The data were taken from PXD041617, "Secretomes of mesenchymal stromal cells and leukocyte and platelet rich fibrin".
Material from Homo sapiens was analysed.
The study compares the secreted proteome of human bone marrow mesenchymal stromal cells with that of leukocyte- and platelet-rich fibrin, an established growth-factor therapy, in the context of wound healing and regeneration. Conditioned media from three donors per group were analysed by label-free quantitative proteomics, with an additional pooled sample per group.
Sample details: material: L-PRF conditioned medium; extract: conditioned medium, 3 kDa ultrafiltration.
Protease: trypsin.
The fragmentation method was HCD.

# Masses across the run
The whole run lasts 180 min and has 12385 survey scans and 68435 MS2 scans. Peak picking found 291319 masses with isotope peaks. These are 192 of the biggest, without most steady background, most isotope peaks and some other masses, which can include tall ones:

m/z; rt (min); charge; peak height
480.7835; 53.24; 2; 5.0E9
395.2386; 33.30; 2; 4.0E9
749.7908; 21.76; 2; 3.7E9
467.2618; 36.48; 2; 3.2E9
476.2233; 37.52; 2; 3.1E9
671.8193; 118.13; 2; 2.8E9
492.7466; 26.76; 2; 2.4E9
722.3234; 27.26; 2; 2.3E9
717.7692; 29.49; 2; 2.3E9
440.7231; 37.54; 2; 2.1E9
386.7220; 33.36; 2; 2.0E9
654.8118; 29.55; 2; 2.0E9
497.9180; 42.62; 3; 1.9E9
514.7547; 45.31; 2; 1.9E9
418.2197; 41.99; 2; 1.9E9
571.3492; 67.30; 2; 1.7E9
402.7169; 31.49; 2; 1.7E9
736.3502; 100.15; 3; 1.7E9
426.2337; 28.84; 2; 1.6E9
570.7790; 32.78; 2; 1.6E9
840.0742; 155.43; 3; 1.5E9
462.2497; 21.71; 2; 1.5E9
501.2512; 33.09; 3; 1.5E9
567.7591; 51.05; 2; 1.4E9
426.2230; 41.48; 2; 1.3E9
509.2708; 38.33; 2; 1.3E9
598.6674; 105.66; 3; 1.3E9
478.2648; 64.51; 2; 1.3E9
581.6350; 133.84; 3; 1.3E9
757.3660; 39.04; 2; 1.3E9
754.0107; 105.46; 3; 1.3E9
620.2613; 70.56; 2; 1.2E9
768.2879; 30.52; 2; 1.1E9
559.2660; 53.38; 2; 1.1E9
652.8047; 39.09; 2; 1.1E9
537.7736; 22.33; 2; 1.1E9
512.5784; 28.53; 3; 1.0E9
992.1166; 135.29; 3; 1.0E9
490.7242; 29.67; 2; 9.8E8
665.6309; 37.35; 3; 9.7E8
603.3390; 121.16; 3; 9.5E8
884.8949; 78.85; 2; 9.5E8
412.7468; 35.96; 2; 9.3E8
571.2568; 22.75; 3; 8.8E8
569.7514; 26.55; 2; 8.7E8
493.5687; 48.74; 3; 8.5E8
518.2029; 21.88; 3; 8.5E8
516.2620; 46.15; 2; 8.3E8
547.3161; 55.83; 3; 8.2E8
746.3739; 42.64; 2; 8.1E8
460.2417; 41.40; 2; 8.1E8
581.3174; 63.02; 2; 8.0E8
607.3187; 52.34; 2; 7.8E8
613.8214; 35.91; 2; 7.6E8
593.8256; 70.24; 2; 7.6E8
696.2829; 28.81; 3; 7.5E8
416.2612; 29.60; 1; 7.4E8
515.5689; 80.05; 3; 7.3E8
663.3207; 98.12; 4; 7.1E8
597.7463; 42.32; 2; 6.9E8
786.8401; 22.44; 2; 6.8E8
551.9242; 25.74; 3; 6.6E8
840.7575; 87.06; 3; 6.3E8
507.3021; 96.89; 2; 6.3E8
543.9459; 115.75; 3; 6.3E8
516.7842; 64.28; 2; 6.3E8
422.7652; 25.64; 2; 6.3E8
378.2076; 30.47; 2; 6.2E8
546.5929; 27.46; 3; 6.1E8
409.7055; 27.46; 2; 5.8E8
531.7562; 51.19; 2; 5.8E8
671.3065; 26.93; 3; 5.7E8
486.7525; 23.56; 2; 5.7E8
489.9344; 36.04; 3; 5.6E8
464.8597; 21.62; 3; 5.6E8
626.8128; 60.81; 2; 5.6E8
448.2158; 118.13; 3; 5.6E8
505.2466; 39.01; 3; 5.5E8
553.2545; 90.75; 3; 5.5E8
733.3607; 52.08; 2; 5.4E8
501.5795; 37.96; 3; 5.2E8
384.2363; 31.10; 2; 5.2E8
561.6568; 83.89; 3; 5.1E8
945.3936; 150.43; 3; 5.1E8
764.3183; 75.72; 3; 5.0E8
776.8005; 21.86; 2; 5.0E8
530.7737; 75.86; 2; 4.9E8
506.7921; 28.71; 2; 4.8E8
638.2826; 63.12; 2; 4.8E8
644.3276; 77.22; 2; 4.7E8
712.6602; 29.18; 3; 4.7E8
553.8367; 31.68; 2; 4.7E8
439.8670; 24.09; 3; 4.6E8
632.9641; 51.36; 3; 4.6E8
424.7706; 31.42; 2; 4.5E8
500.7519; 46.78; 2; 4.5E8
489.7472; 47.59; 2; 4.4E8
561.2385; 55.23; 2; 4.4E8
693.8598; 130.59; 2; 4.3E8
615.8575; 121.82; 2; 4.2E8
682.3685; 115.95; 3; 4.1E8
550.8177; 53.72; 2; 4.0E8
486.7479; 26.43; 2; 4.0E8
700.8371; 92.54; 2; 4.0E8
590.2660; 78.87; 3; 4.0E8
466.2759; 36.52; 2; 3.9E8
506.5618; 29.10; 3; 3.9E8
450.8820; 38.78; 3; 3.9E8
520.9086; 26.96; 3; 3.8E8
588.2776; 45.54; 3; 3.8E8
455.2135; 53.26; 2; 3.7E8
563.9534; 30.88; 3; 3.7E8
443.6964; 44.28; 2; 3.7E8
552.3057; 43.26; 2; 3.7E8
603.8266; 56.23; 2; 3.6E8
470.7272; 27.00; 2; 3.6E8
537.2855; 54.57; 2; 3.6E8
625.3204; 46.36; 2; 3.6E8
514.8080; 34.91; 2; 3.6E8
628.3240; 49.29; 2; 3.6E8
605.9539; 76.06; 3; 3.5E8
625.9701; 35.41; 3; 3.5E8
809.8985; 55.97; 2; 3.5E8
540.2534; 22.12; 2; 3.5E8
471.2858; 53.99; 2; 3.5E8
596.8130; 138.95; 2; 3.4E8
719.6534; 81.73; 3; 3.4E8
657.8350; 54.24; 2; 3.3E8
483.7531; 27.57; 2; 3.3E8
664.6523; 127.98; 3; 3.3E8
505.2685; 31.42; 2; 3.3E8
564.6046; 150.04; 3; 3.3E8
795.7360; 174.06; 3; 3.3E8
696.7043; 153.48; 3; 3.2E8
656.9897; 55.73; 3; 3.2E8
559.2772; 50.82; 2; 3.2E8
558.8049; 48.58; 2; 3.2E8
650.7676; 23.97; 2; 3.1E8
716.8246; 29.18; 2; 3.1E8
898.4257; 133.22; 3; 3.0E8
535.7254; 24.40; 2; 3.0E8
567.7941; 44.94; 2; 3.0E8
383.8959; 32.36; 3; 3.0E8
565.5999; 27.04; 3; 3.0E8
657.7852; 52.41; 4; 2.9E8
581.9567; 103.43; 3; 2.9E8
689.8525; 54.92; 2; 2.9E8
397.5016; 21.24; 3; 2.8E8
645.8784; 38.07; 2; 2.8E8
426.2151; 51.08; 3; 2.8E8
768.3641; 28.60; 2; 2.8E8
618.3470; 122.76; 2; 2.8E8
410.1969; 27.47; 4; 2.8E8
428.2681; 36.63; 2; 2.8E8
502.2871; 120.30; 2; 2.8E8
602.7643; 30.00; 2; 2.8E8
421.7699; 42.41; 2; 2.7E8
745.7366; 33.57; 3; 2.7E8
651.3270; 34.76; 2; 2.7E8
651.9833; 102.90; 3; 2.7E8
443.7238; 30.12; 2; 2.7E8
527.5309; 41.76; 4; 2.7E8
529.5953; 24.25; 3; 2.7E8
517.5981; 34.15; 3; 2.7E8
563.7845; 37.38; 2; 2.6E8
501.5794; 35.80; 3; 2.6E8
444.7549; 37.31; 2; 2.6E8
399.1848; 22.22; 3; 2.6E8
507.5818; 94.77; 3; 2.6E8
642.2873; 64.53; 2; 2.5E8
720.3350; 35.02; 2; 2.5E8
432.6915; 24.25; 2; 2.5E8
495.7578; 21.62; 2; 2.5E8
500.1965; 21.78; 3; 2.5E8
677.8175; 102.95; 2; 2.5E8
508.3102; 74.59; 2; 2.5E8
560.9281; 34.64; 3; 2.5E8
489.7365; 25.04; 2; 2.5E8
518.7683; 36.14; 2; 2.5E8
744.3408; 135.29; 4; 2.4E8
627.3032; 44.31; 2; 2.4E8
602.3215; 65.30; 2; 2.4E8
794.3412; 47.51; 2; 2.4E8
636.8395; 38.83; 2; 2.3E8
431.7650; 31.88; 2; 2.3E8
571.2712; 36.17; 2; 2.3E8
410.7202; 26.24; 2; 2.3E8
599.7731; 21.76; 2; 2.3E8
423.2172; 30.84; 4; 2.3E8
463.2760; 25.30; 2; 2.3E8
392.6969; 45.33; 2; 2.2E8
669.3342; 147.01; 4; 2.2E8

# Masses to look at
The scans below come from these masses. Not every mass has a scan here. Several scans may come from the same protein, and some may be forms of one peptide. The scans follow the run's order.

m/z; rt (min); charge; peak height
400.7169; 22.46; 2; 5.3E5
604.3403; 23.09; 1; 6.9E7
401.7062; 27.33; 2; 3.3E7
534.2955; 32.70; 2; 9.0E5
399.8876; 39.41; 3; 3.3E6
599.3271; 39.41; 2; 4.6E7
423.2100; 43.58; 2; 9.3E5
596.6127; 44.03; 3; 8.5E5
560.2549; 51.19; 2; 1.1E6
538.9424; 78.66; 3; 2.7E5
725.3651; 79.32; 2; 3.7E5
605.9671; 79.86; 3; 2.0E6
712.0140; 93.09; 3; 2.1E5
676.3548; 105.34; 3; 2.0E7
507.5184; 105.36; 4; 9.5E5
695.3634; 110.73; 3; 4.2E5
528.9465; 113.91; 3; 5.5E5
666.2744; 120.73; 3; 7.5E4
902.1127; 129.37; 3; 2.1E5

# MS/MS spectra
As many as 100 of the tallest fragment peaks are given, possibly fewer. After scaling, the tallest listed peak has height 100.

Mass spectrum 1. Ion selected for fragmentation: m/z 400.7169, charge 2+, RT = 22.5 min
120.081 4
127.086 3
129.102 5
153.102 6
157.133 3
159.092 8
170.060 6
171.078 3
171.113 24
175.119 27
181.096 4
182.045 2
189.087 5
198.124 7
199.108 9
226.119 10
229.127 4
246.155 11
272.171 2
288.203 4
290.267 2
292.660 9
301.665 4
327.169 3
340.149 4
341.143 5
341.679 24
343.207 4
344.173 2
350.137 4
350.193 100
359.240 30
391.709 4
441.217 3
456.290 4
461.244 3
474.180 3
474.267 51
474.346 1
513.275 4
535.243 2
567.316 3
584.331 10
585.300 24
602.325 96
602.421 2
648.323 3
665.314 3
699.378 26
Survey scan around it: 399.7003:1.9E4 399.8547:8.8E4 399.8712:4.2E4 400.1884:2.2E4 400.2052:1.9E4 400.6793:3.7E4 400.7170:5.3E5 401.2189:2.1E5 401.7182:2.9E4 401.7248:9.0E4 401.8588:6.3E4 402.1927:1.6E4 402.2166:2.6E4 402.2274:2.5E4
Fragment ions: a2 171.11 | y1 175.12 | b2-H2O 181.10 | int PQ-CO 198.12 | b2 199.11 | int PQ 226.12 | y2-NH3 229.13 | y2 246.16 | y5-H2O++ 292.66 | y5++ 301.67 | b3 327.17 | int PQD 341.14 | y6-NH3++ 341.68 | y6++ 350.19 | y3 359.24 | precursor-H2O++ 391.71 | y4 474.27 | y5-NH3 585.30 | y5 602.33 | y6 699.38
Ranked matches:
  TPQDLAR | 0.99
Source protein: Talin-1 (TLN1, Q9Y490)

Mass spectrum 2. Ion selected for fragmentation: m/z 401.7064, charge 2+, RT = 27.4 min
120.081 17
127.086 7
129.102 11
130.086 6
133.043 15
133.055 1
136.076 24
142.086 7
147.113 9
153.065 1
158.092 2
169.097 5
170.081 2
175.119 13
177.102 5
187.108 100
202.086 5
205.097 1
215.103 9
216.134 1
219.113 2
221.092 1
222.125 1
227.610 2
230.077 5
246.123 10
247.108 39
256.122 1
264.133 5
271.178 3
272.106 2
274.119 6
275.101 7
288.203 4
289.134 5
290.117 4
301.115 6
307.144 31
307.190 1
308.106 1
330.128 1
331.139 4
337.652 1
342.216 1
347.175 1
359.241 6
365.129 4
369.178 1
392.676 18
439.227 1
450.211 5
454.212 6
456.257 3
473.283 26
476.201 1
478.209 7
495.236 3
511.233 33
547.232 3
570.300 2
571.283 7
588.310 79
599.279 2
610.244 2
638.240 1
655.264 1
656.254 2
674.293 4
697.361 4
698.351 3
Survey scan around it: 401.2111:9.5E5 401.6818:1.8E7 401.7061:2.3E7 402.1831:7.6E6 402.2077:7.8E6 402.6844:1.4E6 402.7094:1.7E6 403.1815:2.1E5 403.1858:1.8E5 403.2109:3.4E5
Fragment ions: y1-NH3 158.09 | y1 175.12 | a2 187.11 | b2 215.10 | int DN 230.08 | y2-NH3 271.18 | y2 288.20 | int DNA 301.12 | b3 330.13 | y3-NH3 342.22 | y3 359.24 | y4-NH3 456.26 | y4 473.28 | y5-H2O 570.30 | y5-NH3 571.28 | y5 588.31
Ranked matches:
  DVDNALR | 0.98
Source protein: Talin-1 (TLN1, Q9Y490)

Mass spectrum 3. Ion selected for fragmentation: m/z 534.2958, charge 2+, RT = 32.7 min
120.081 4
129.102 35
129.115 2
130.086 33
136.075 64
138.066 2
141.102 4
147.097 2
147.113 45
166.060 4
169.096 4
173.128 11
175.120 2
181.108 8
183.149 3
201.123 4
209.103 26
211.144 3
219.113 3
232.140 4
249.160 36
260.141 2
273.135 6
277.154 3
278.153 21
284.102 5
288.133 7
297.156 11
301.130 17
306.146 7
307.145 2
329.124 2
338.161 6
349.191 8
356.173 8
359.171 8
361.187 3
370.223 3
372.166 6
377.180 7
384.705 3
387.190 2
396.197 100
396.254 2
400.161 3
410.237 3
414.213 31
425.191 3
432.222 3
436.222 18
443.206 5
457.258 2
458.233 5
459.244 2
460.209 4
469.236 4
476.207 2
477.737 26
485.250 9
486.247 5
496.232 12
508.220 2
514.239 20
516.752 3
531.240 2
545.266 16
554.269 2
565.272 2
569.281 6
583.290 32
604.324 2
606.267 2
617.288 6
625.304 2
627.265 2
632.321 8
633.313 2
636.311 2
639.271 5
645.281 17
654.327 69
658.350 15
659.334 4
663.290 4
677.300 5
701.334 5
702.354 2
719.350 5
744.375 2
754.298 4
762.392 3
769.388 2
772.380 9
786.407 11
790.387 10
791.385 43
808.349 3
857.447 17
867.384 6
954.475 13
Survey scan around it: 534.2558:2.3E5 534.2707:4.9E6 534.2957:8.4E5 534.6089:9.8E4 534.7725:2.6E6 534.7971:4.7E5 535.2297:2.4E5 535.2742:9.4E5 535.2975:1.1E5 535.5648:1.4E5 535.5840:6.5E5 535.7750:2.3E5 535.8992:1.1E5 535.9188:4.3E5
Fragment ions: immonium R 129.12 | y1 175.12 | a2 183.15 | b2 211.14 | y2 232.14 | y5++ 273.14 | y3 361.19 | y7-H2O++ 384.71 | b4 410.24 | y4 458.23 | y9-NH3++ 469.24 | y5 545.27 | y6 658.35 | y7-NH3 769.39 | y7 786.41 | y8 857.45
Ranked matches:
  IPAQISPEGR | 0.90
Source protein: Talin-1 (TLN1, Q9Y490)

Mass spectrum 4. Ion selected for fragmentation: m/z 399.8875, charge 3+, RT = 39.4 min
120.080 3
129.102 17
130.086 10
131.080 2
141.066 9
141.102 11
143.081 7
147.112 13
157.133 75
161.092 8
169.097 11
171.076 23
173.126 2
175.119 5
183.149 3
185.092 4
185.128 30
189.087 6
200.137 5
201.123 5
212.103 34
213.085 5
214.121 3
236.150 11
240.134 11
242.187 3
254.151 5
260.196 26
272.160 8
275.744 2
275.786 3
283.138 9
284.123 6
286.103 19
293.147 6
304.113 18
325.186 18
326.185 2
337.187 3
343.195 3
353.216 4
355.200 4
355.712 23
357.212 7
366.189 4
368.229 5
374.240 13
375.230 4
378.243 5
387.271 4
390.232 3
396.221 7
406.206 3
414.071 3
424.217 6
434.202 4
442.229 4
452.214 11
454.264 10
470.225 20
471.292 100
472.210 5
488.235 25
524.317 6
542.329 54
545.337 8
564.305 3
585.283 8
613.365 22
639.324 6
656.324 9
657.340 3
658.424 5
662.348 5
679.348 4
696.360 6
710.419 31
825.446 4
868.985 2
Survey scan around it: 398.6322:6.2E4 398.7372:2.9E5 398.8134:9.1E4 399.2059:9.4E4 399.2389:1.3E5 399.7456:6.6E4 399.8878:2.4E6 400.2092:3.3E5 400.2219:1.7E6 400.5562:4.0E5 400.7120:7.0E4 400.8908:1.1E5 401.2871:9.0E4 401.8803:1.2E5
Fragment ions: y1-H2O 129.10 | y1-NH3 130.09 | int PA-CO 141.10 | int AA 143.08 | y1 147.11 | a2 157.13 | int ST-CO 161.09 | int PA 169.10 | int ST-H2O 171.08 | int LS-CO 173.13 | int DP-CO 185.09 | b2 185.13 | int ST 189.09 | int LS 201.12 | int PN 212.10 | int DP 213.09 | y4++ 236.15 | int PAA 240.13 | y2-H2O 242.19 | b3-H2O 254.15 | y2 260.20 | b3 272.16 | int APN 283.14 | int DPA 284.12 | int STD-H2O 286.10 | int STD 304.11 | int PNL 325.19 | int PAAP 337.19 | b4-H2O 355.20 | y7++ 355.71 | y3-NH3 357.21 | y3 374.24 | int APNL 396.22 | y4-NH3 454.26 | b5-H2O 470.23 | y4 471.29 | b5 488.24 | y5 542.33 | b6 585.28 | y6 613.37 | b7 656.32 | y7 710.42 | y8 825.45
Ranked matches:
  ALSTDPAAPNLK | 0.99
Source protein: Talin-1 (TLN1, Q9Y490)

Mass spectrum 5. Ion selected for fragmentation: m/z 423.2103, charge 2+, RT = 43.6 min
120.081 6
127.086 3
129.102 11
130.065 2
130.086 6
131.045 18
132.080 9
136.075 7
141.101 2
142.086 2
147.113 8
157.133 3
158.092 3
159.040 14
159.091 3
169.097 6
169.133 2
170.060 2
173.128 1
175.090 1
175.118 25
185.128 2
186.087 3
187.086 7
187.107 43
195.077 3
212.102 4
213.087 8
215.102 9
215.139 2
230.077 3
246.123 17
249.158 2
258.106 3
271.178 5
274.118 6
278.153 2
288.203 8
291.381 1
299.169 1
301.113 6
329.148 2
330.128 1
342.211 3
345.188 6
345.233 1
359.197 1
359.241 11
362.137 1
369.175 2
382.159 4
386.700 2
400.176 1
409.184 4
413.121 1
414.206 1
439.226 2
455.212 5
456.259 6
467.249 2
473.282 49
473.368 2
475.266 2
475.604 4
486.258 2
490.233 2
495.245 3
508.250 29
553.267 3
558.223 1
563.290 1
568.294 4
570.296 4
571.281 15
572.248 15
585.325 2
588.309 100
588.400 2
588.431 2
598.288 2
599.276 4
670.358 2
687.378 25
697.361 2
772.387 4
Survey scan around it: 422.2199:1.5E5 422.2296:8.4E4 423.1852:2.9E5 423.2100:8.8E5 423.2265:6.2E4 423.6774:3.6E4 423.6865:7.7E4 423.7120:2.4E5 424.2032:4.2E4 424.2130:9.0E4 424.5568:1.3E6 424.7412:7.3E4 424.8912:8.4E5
Compared with scan 2, this peptide measures about 43.01 Da heavier. Recurring here: scan 2's y1, y2, y3, y4 and y5. Moved by the same mass: scan 2's b2 to 258.11.
Fragment ions: a1 131.05 | int AL-CO 157.13 | y1-NH3 158.09 | b1 159.04 | y1 175.12 | int AL 185.13 | int NA 186.09 | int VD-CO 187.11 | int VD 215.10 | int DN 230.08 | b2 258.11 | y2-NH3 271.18 | y2 288.20 | int NAL 299.17 | int DNA 301.11 | int VDN 329.15 | y3-NH3 342.21 | y3 359.24 | precursor-H2O++ 414.21 | y4-NH3 456.26 | y4 473.28 | y5-H2O 570.30 | y5-NH3 571.28 | y5 588.31 | y6 687.38
Ranked matches:
  (carb)-DVDNALR | 0.90
Source protein: Talin-1 (TLN1, Q9Y490)

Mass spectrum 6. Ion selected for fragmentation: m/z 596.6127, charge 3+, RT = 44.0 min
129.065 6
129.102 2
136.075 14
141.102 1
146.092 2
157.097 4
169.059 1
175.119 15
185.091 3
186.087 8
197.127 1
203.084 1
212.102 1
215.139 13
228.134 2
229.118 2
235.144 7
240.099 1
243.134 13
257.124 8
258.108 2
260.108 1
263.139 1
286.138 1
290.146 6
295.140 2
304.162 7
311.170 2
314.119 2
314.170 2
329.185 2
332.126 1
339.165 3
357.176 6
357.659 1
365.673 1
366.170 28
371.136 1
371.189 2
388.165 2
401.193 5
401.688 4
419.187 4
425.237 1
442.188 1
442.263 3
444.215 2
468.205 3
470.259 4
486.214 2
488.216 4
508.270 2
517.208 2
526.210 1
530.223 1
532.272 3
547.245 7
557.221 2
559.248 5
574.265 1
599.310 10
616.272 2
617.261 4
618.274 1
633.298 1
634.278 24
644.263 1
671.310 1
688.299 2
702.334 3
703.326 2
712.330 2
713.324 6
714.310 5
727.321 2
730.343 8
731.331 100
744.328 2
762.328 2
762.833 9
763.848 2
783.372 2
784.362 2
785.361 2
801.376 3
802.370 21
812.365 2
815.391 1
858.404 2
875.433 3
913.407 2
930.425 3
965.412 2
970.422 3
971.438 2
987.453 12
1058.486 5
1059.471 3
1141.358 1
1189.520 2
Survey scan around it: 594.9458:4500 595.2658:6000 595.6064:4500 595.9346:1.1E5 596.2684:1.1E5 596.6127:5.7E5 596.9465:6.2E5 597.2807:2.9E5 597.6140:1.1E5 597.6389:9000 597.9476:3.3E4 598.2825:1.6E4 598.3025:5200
Fragment ions: int AG 129.07 | int GV-CO 129.10 | int GV 157.10 | y1 175.12 | int PS 185.09 | int GQ 186.09 | int MA 203.08 | a2 215.14 | int AGV 228.13 | int VE 229.12 | int QE-H2O 240.10 | b2 243.13 | int AGQ 257.12 | int QE 258.11 | int MAG 260.11 | int GVE 286.14 | y2 290.15 | int EMA-H2O 314.12 | b3 314.17 | int EMA 332.13 | int EAGV 357.18 | y6-NH3++ 357.66 | y6++ 366.17 | b4 371.19 | int MAGQ 388.17 | y7++ 401.69 | y3 419.19 | a5 442.26 | b5 470.26 | y4-NH3 530.22 | y4 547.25 | int PSQED 557.22 | b6 599.31 | y5-H2O 616.27 | y5-NH3 617.26 | y5 634.28 | b7-H2O 712.33 | y6-H2O 713.32 | y6-NH3 714.31 | b7 730.34 | y6 731.33 | b8-H2O 783.37 | y7-H2O 784.36 | b8 801.38 | y7 802.37 | b9 858.40 | y8-NH3 913.41 | y8 930.43 | y9-NH3 970.42 | y9 987.45 | y10 1058.49 | y11 1189.52
Ranked matches:
  LEAGVEMAGQAPSQEDR | 0.99
Source protein: Talin-1 (TLN1, Q9Y490)

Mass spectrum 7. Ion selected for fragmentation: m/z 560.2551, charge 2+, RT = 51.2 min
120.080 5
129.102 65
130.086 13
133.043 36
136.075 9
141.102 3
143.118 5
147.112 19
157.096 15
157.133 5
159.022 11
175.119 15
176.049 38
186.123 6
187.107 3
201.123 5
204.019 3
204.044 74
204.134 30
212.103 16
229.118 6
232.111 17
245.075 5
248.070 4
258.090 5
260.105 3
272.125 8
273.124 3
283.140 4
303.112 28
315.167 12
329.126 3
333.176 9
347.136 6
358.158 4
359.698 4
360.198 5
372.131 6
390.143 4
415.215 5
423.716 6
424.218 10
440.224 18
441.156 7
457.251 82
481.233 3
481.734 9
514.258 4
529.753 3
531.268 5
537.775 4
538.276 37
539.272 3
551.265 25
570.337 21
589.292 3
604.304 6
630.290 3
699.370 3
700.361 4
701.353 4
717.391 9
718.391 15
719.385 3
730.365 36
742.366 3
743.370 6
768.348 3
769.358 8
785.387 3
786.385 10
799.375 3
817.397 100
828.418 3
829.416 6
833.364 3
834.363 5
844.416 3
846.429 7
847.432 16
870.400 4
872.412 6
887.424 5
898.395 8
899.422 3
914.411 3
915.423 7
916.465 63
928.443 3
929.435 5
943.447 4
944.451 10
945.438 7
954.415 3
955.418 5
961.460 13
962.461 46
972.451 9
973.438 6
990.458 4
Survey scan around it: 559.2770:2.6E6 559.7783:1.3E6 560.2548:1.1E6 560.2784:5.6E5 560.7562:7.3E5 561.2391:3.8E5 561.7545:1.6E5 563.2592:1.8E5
Fragment ions: immonium C(cam) 133.04 | y1 175.12 | a1 176.05 | int VS 187.11 | b1 204.04 | int SC(cam) 248.07 | int PGQ 283.14 | b2 303.11 | int VSC(cam)-H2O 329.13 | int VSC(cam) 347.14 | y3 360.20 | b3-H2O 372.13 | b3 390.14 | y4-NH3 440.22 | y4 457.25 | y5 570.34 | y6 730.37 | y7 817.40 | y8 916.47
Ranked matches:
  (carb)-C(cam)VSC(cam)LPGQR | 0.90
Source protein: Talin-1 (TLN1, Q9Y490)

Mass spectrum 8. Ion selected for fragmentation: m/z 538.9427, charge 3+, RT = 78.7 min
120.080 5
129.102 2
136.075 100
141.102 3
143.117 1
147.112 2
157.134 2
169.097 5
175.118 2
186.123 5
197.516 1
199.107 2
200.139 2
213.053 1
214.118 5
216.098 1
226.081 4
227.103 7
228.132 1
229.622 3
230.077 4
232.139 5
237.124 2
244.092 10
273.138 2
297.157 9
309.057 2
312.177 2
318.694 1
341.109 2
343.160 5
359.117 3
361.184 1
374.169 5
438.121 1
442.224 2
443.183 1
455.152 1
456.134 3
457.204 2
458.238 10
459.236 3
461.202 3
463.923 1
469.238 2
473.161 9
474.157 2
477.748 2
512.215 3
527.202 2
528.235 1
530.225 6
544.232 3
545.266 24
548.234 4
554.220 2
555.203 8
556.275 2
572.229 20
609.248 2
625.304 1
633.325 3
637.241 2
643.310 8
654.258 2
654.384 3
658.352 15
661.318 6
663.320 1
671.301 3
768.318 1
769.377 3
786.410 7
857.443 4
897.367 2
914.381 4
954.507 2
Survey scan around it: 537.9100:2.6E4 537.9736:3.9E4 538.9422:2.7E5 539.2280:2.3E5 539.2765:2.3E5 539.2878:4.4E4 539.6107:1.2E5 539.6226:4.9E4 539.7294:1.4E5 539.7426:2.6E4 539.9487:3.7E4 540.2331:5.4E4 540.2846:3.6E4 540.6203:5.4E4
Compared with scan 3, the neutral mass is about 547.23 Da heavier. Shared peaks include that scan's y2, y3, y4, y5, y5++, y6, y7 and y8.
Fragment ions: immonium F 120.08 | y1 175.12 | a2 199.11 | b2 227.10 | y4++ 229.62 | y2 232.14 | y5++ 273.14 | int PAQ 297.16 | y3 361.18 | b3 374.17 | y4 458.24 | b4 461.20 | y9-NH3++ 469.24 | y9++ 477.75 | y5-NH3 528.24 | b5-H2O 530.23 | y5 545.27 | b5 548.23 | a6 633.33 | b6-H2O 643.31 | y6 658.35 | b6 661.32 | y7-NH3 769.38 | y7 786.41 | y8 857.44 | y9 954.51
Ranked matches:
  PEFSSIPAQISPEGR | 0.99
Source protein: Talin-1 (TLN1, Q9Y490)

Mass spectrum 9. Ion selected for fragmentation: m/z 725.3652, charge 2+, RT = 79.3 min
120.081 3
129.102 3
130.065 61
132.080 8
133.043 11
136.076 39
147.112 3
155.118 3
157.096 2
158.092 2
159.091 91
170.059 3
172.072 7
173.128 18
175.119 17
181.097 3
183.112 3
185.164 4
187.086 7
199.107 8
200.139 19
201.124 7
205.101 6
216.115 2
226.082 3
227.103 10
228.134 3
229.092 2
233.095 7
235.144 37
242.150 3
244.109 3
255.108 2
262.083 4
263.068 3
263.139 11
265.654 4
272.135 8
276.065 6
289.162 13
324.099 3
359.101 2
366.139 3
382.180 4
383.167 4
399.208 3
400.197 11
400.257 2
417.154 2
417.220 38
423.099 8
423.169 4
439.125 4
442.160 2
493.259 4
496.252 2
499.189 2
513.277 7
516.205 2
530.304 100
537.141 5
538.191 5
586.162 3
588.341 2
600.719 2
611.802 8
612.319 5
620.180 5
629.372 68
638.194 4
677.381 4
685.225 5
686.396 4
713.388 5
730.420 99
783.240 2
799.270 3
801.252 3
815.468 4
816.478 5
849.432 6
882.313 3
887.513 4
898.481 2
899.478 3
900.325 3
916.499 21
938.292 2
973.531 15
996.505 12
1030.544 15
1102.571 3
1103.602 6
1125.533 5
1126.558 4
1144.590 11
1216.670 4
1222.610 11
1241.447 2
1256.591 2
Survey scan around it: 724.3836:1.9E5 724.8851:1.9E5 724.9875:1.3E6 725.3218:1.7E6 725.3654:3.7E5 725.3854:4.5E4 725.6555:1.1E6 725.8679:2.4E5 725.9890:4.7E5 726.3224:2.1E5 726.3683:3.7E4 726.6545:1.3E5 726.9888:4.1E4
Fragment ions: immonium F 120.08 | y1-H2O 129.10 | y1 147.11 | a2 200.14 | b2 228.13 | y5 493.26 | y6-H2O 588.34 | y12++ 611.80 | y7 677.38 | y9 849.43 | y10 996.51 | y11 1125.53 | y12 1222.61
Ranked matches:
  NLPEFGDAISTASK | 0.65
Source protein: Talin-1 (TLN1, Q9Y490), if the peptide is right

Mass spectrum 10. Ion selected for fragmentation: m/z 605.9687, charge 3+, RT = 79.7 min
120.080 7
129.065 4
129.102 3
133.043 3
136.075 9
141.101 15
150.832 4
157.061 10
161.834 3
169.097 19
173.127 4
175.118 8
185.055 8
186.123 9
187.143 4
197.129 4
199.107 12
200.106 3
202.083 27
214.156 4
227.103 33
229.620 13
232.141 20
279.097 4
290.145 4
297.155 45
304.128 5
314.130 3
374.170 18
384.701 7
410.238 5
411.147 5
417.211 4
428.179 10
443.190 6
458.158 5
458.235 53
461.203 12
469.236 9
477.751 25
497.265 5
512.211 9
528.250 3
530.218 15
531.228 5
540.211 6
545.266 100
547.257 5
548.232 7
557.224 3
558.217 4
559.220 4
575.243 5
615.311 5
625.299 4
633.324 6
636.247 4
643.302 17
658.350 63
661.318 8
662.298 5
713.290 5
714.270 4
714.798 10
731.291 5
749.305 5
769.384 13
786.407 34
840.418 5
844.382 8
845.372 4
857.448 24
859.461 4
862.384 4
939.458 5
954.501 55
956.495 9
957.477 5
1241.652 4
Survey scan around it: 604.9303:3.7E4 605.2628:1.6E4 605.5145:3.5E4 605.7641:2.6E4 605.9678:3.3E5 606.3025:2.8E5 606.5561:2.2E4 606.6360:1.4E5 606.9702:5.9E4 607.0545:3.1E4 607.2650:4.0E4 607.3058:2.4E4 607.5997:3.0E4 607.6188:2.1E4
Against scan 8, the neutral mass is about 201.08 Da heavier. Shared peaks include scan 8's y4, y4++, y5, y6, y7, y8, y9 and y9++. Shifted by that mass: that scan's b2 to 428.18 (b4 here), b3 to 575.24 (b5 here), b5 to 749.31 (b7 here), b6 to 862.38 (b8 here).
Fragment ions: immonium F 120.08 | int PA-CO 141.10 | int PA 169.10 | y1 175.12 | b2-NH3 185.06 | int PE-CO 199.11 | b2 202.08 | int PE 227.10 | y4++ 229.62 | y2 232.14 | int PAQ 297.16 | int PEF 374.17 | y7-H2O++ 384.70 | int IPAQ 410.24 | b4-NH3 411.15 | b4 428.18 | y4 458.24 | int PEFS 461.20 | y9-NH3++ 469.24 | y9++ 477.75 | y5-NH3 528.25 | y5 545.27 | int PEFSS 548.23 | b5-NH3 558.22 | b5 575.24 | y6 658.35 | int PEFSSI 661.32 | b7-H2O 731.29 | b7 749.31 | y7-NH3 769.38 | y7 786.41 | y8-NH3 840.42 | b8-H2O 844.38 | b8-NH3 845.37 | y8 857.45 | b8 862.38 | y9 954.50 | y12 1241.65
Ranked matches:
  SNPEFSSIPAQISPEGR | 0.99
Source protein: Talin-1 (TLN1, Q9Y490)

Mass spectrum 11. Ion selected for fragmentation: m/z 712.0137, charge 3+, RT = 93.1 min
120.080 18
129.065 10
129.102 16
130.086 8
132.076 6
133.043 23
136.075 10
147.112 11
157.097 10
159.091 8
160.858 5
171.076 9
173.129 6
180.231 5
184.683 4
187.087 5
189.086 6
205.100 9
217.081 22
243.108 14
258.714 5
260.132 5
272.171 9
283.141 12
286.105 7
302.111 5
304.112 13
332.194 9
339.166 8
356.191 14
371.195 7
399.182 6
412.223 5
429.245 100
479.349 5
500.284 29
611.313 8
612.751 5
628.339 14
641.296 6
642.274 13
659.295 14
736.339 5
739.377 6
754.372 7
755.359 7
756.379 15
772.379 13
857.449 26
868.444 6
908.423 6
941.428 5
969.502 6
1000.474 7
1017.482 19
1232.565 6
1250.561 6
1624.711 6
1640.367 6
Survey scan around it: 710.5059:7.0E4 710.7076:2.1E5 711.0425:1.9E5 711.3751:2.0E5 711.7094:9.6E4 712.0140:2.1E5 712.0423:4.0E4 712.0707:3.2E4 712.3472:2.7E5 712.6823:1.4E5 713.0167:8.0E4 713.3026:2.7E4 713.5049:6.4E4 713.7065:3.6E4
Fragment ions: y1-H2O 129.10 | y1-NH3 130.09 | immonium C(cam) 133.04 | y1 147.11 | a2 189.09 | b2 217.08 | int NQ 243.11 | int PGQ 283.14 | b3-H2O 286.11 | b3 304.11 | y3 332.19 | int INQ 356.19 | b4-H2O 399.18 | y4-NH3 412.22 | y4 429.25 | y5 500.28 | y6-NH3 611.31 | y6 628.34 | b6-H2O 641.30 | b6-NH3 642.27 | b6 659.30 | y7-NH3 739.38 | b7-H2O 754.37 | b7-NH3 755.36 | b7 772.38 | y8 857.45 | b8-NH3 868.44 | b9-NH3 969.50 | y9 1017.48
Ranked matches:
  TDSINQLITMC(cam)TQQAPGQK | 0.99
Source protein: Talin-1 (TLN1, Q9Y490)

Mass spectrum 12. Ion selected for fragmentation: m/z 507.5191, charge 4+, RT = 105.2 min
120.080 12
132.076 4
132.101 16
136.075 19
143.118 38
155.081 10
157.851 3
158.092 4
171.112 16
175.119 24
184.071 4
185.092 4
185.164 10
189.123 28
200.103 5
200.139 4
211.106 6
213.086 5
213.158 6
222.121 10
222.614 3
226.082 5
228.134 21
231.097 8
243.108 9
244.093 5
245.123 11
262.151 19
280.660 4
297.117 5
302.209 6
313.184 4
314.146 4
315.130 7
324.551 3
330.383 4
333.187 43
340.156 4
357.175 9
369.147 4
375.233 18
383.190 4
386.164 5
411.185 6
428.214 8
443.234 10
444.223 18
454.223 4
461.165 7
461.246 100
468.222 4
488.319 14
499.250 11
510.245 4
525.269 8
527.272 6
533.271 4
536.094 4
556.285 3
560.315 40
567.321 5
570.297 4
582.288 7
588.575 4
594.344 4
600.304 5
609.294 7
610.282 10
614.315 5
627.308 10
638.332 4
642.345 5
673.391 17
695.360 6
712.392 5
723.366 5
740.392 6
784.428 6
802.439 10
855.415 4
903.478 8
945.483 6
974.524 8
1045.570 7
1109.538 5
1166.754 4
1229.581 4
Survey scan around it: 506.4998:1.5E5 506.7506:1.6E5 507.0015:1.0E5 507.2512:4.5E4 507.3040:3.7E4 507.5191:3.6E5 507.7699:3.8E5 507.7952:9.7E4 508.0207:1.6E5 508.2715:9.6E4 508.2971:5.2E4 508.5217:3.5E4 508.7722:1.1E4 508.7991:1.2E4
Fragment ions: int GL-CO 143.12 | y1-NH3 158.09 | int GL 171.11 | y1 175.12 | int LV-CO 185.16 | int QA 200.10 | a2 200.14 | b2-NH3 211.11 | int TE-H2O 213.09 | int LV 213.16 | y4-H2O++ 222.12 | y4-NH3++ 222.61 | int NE-H2O 226.08 | b2 228.13 | int TE 231.10 | int NQ 243.11 | int NE 244.09 | y2-NH3 245.12 | y2 262.15 | y5++ 280.66 | int NEA-H2O 297.12 | int AAGL 313.18 | int NQA 314.15 | int NEA 315.13 | y3 333.19 | b3 357.18 | int NEAA 386.16 | b4-NH3 411.19 | b4 428.21 | y4-H2O 443.23 | y4-NH3 444.22 | y4 461.25 | b5 499.25 | y5 560.32 | b7-H2O 609.29 | b7-NH3 610.28 | b7 627.31 | y6 673.39 | b8-NH3 723.37 | b8 740.39 | y7-H2O 784.43 | y7 802.44 | y9 974.52 | y10 1045.57
Ranked matches:
  LNEAAAGLNQAATELVQASR | 0.99
Source protein: Talin-1 (TLN1, Q9Y490)

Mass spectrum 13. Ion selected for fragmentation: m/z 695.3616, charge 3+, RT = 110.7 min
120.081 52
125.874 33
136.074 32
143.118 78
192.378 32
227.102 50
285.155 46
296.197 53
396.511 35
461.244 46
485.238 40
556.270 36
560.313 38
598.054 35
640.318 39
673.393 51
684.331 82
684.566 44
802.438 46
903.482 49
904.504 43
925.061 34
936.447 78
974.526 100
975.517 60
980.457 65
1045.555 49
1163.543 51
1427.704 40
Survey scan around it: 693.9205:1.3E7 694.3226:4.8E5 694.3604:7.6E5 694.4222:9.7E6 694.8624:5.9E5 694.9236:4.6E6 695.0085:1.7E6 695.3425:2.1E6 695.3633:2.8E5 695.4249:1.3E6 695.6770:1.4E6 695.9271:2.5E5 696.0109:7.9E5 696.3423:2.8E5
Relative to scan 12, this peptide measures about 57.02 Da heavier. Recurring here: that scan's y4, y5, y6, y7, y9 and y10. Moved by the same mass: that scan's b2 to 285.16, b4 to 485.24, b5 to 556.27, b7 to 684.33.
Fragment ions: a1 143.12 | b2 285.16 | y4 461.24 | b4 485.24 | b5 556.27 | y5 560.31 | y6 673.39 | b7 684.33 | y7 802.44 | y8 903.48 | y9 974.53 | y10 1045.56
Ranked matches:
  (cam)-LNEAAAGLNQAATELVQASR | 0.70
Source protein: Talin-1 (TLN1, Q9Y490), if the peptide is right

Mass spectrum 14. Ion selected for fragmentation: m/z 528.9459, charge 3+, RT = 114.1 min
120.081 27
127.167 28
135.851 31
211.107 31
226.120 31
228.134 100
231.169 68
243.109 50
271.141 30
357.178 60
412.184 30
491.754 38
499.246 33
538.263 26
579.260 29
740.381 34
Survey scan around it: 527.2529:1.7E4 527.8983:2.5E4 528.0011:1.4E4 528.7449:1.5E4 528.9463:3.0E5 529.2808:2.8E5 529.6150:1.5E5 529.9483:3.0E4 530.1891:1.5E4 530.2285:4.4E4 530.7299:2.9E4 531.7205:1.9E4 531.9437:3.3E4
Against scan 12, this peptide measures about 442.23 Da lighter. The peaks in common include scan 12's b2, b3, b5 and b8.
Fragment ions: b2-NH3 211.11 | b2 228.13 | y2 231.17 | int NQ 243.11 | int QAA 271.14 | b3 357.18 | b5 499.25 | b8 740.38
Ranked matches:
  LNEAAAGLNQAATELV | 0.90
Source protein: Talin-1 (TLN1, Q9Y490)

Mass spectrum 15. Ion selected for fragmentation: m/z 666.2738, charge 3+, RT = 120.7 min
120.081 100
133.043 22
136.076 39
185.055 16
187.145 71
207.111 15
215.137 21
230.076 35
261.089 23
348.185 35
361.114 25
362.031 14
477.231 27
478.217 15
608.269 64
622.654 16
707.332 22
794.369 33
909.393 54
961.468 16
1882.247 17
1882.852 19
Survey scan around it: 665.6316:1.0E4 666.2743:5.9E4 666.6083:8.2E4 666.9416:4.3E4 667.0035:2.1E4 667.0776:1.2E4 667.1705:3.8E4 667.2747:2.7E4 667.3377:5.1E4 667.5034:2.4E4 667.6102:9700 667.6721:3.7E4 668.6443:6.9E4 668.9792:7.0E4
Fragment ions: immonium F 120.08 | immonium C(cam) 133.04 | immonium Y 136.08 | b2 230.08 | int ME 261.09 | y3 348.19 | b3 361.11 | y4 477.23 | y5 608.27 | y6 707.33 | y7 794.37 | y8 909.39
Ranked matches:
  NDMSYFGC(cam)LDSVMENSK | 0.99
Source protein: Talin-1 (TLN1, Q9Y490)

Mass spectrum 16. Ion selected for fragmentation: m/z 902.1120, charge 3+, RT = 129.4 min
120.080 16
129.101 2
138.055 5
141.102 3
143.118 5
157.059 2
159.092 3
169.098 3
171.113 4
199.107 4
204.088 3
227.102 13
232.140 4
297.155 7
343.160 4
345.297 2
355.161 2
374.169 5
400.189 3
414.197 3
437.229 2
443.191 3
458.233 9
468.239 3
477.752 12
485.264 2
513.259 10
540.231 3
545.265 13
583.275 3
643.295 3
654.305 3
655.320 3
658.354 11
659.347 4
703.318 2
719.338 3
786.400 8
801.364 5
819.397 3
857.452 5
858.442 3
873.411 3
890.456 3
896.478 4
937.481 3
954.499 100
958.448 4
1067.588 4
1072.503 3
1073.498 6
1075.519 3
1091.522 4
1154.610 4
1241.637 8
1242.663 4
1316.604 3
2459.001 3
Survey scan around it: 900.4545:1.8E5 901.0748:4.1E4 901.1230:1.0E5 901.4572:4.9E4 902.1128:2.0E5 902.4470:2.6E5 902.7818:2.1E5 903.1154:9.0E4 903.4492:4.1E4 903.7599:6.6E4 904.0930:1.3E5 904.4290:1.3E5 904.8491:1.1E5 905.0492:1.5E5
Against scan 10, the neutral mass is about 888.43 Da heavier. Recurring here: that scan's y4, y5, y6, y7, y8, y9, y9++ and y12. Shifted by that mass: that scan's b4 to 1316.60 (b13 here).
Fragment ions: immonium F 120.08 | int PA-CO 141.10 | a2 143.12 | int PA 169.10 | b2 171.11 | int PE-CO 199.11 | int PE 227.10 | y2 232.14 | int PAQ 297.16 | int DNL 343.16 | int PEF 374.17 | b4 400.19 | y4 458.23 | y9++ 477.75 | b5 513.26 | y5 545.27 | b6-NH3 583.28 | b7-NH3 654.31 | y6 658.35 | y7 786.40 | b8-NH3 801.36 | y8 857.45 | y9-NH3 937.48 | y9 954.50 | b10-H2O 958.45 | y10 1067.59 | b11-H2O 1072.50 | b11-NH3 1073.50 | y11 1154.61 | y12 1241.64 | b13 1316.60
Ranked matches:
  AVDNLSAFASNPEFSSIPAQISPEGR | 0.99
Source protein: Talin-1 (TLN1, Q9Y490)

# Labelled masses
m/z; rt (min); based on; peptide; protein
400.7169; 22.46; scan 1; TPQDLAR; TLN1
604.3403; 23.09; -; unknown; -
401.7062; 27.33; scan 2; DVDNALR; TLN1
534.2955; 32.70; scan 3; IPAQISPEGR; TLN1
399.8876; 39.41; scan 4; ALSTDPAAPNLK; TLN1
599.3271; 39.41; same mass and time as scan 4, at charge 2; ALSTDPAAPNLK; TLN1
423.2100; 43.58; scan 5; (carb)-DVDNALR; TLN1
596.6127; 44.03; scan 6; LEAGVEMAGQAPSQEDR; TLN1
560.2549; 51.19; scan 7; (carb)-C(cam)VSC(cam)LPGQR; TLN1
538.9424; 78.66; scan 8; PEFSSIPAQISPEGR; TLN1
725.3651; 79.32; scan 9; NLPEFGDAISTASK (uncertain); TLN1, if the peptide is right
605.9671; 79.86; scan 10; SNPEFSSIPAQISPEGR; TLN1
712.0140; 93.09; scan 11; TDSINQLITMC(cam)TQQAPGQK; TLN1
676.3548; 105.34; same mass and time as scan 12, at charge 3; LNEAAAGLNQAATELVQASR; TLN1
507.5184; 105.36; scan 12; LNEAAAGLNQAATELVQASR; TLN1
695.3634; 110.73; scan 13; (cam)-LNEAAAGLNQAATELVQASR (uncertain); TLN1, if the peptide is right
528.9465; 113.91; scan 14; LNEAAAGLNQAATELV; TLN1
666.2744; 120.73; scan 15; NDMSYFGC(cam)LDSVMENSK; TLN1
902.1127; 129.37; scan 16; AVDNLSAFASNPEFSSIPAQISPEGR; TLN1

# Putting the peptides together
- Scans 1, 2, 3, 4, 5, 6, 7, 8, 10, 11, 12, 14, 15 and 16: 13 peptides of Talin-1 (TLN1, Q9Y490). These scans cover residues 1199-1214, 1242-1261, 1263-1269, 1282-1298, 1321-1332, 1343-1361, 1385-1401 and 1568-1593 of its 2541 residues. Scans 9 and 13 may belong here too.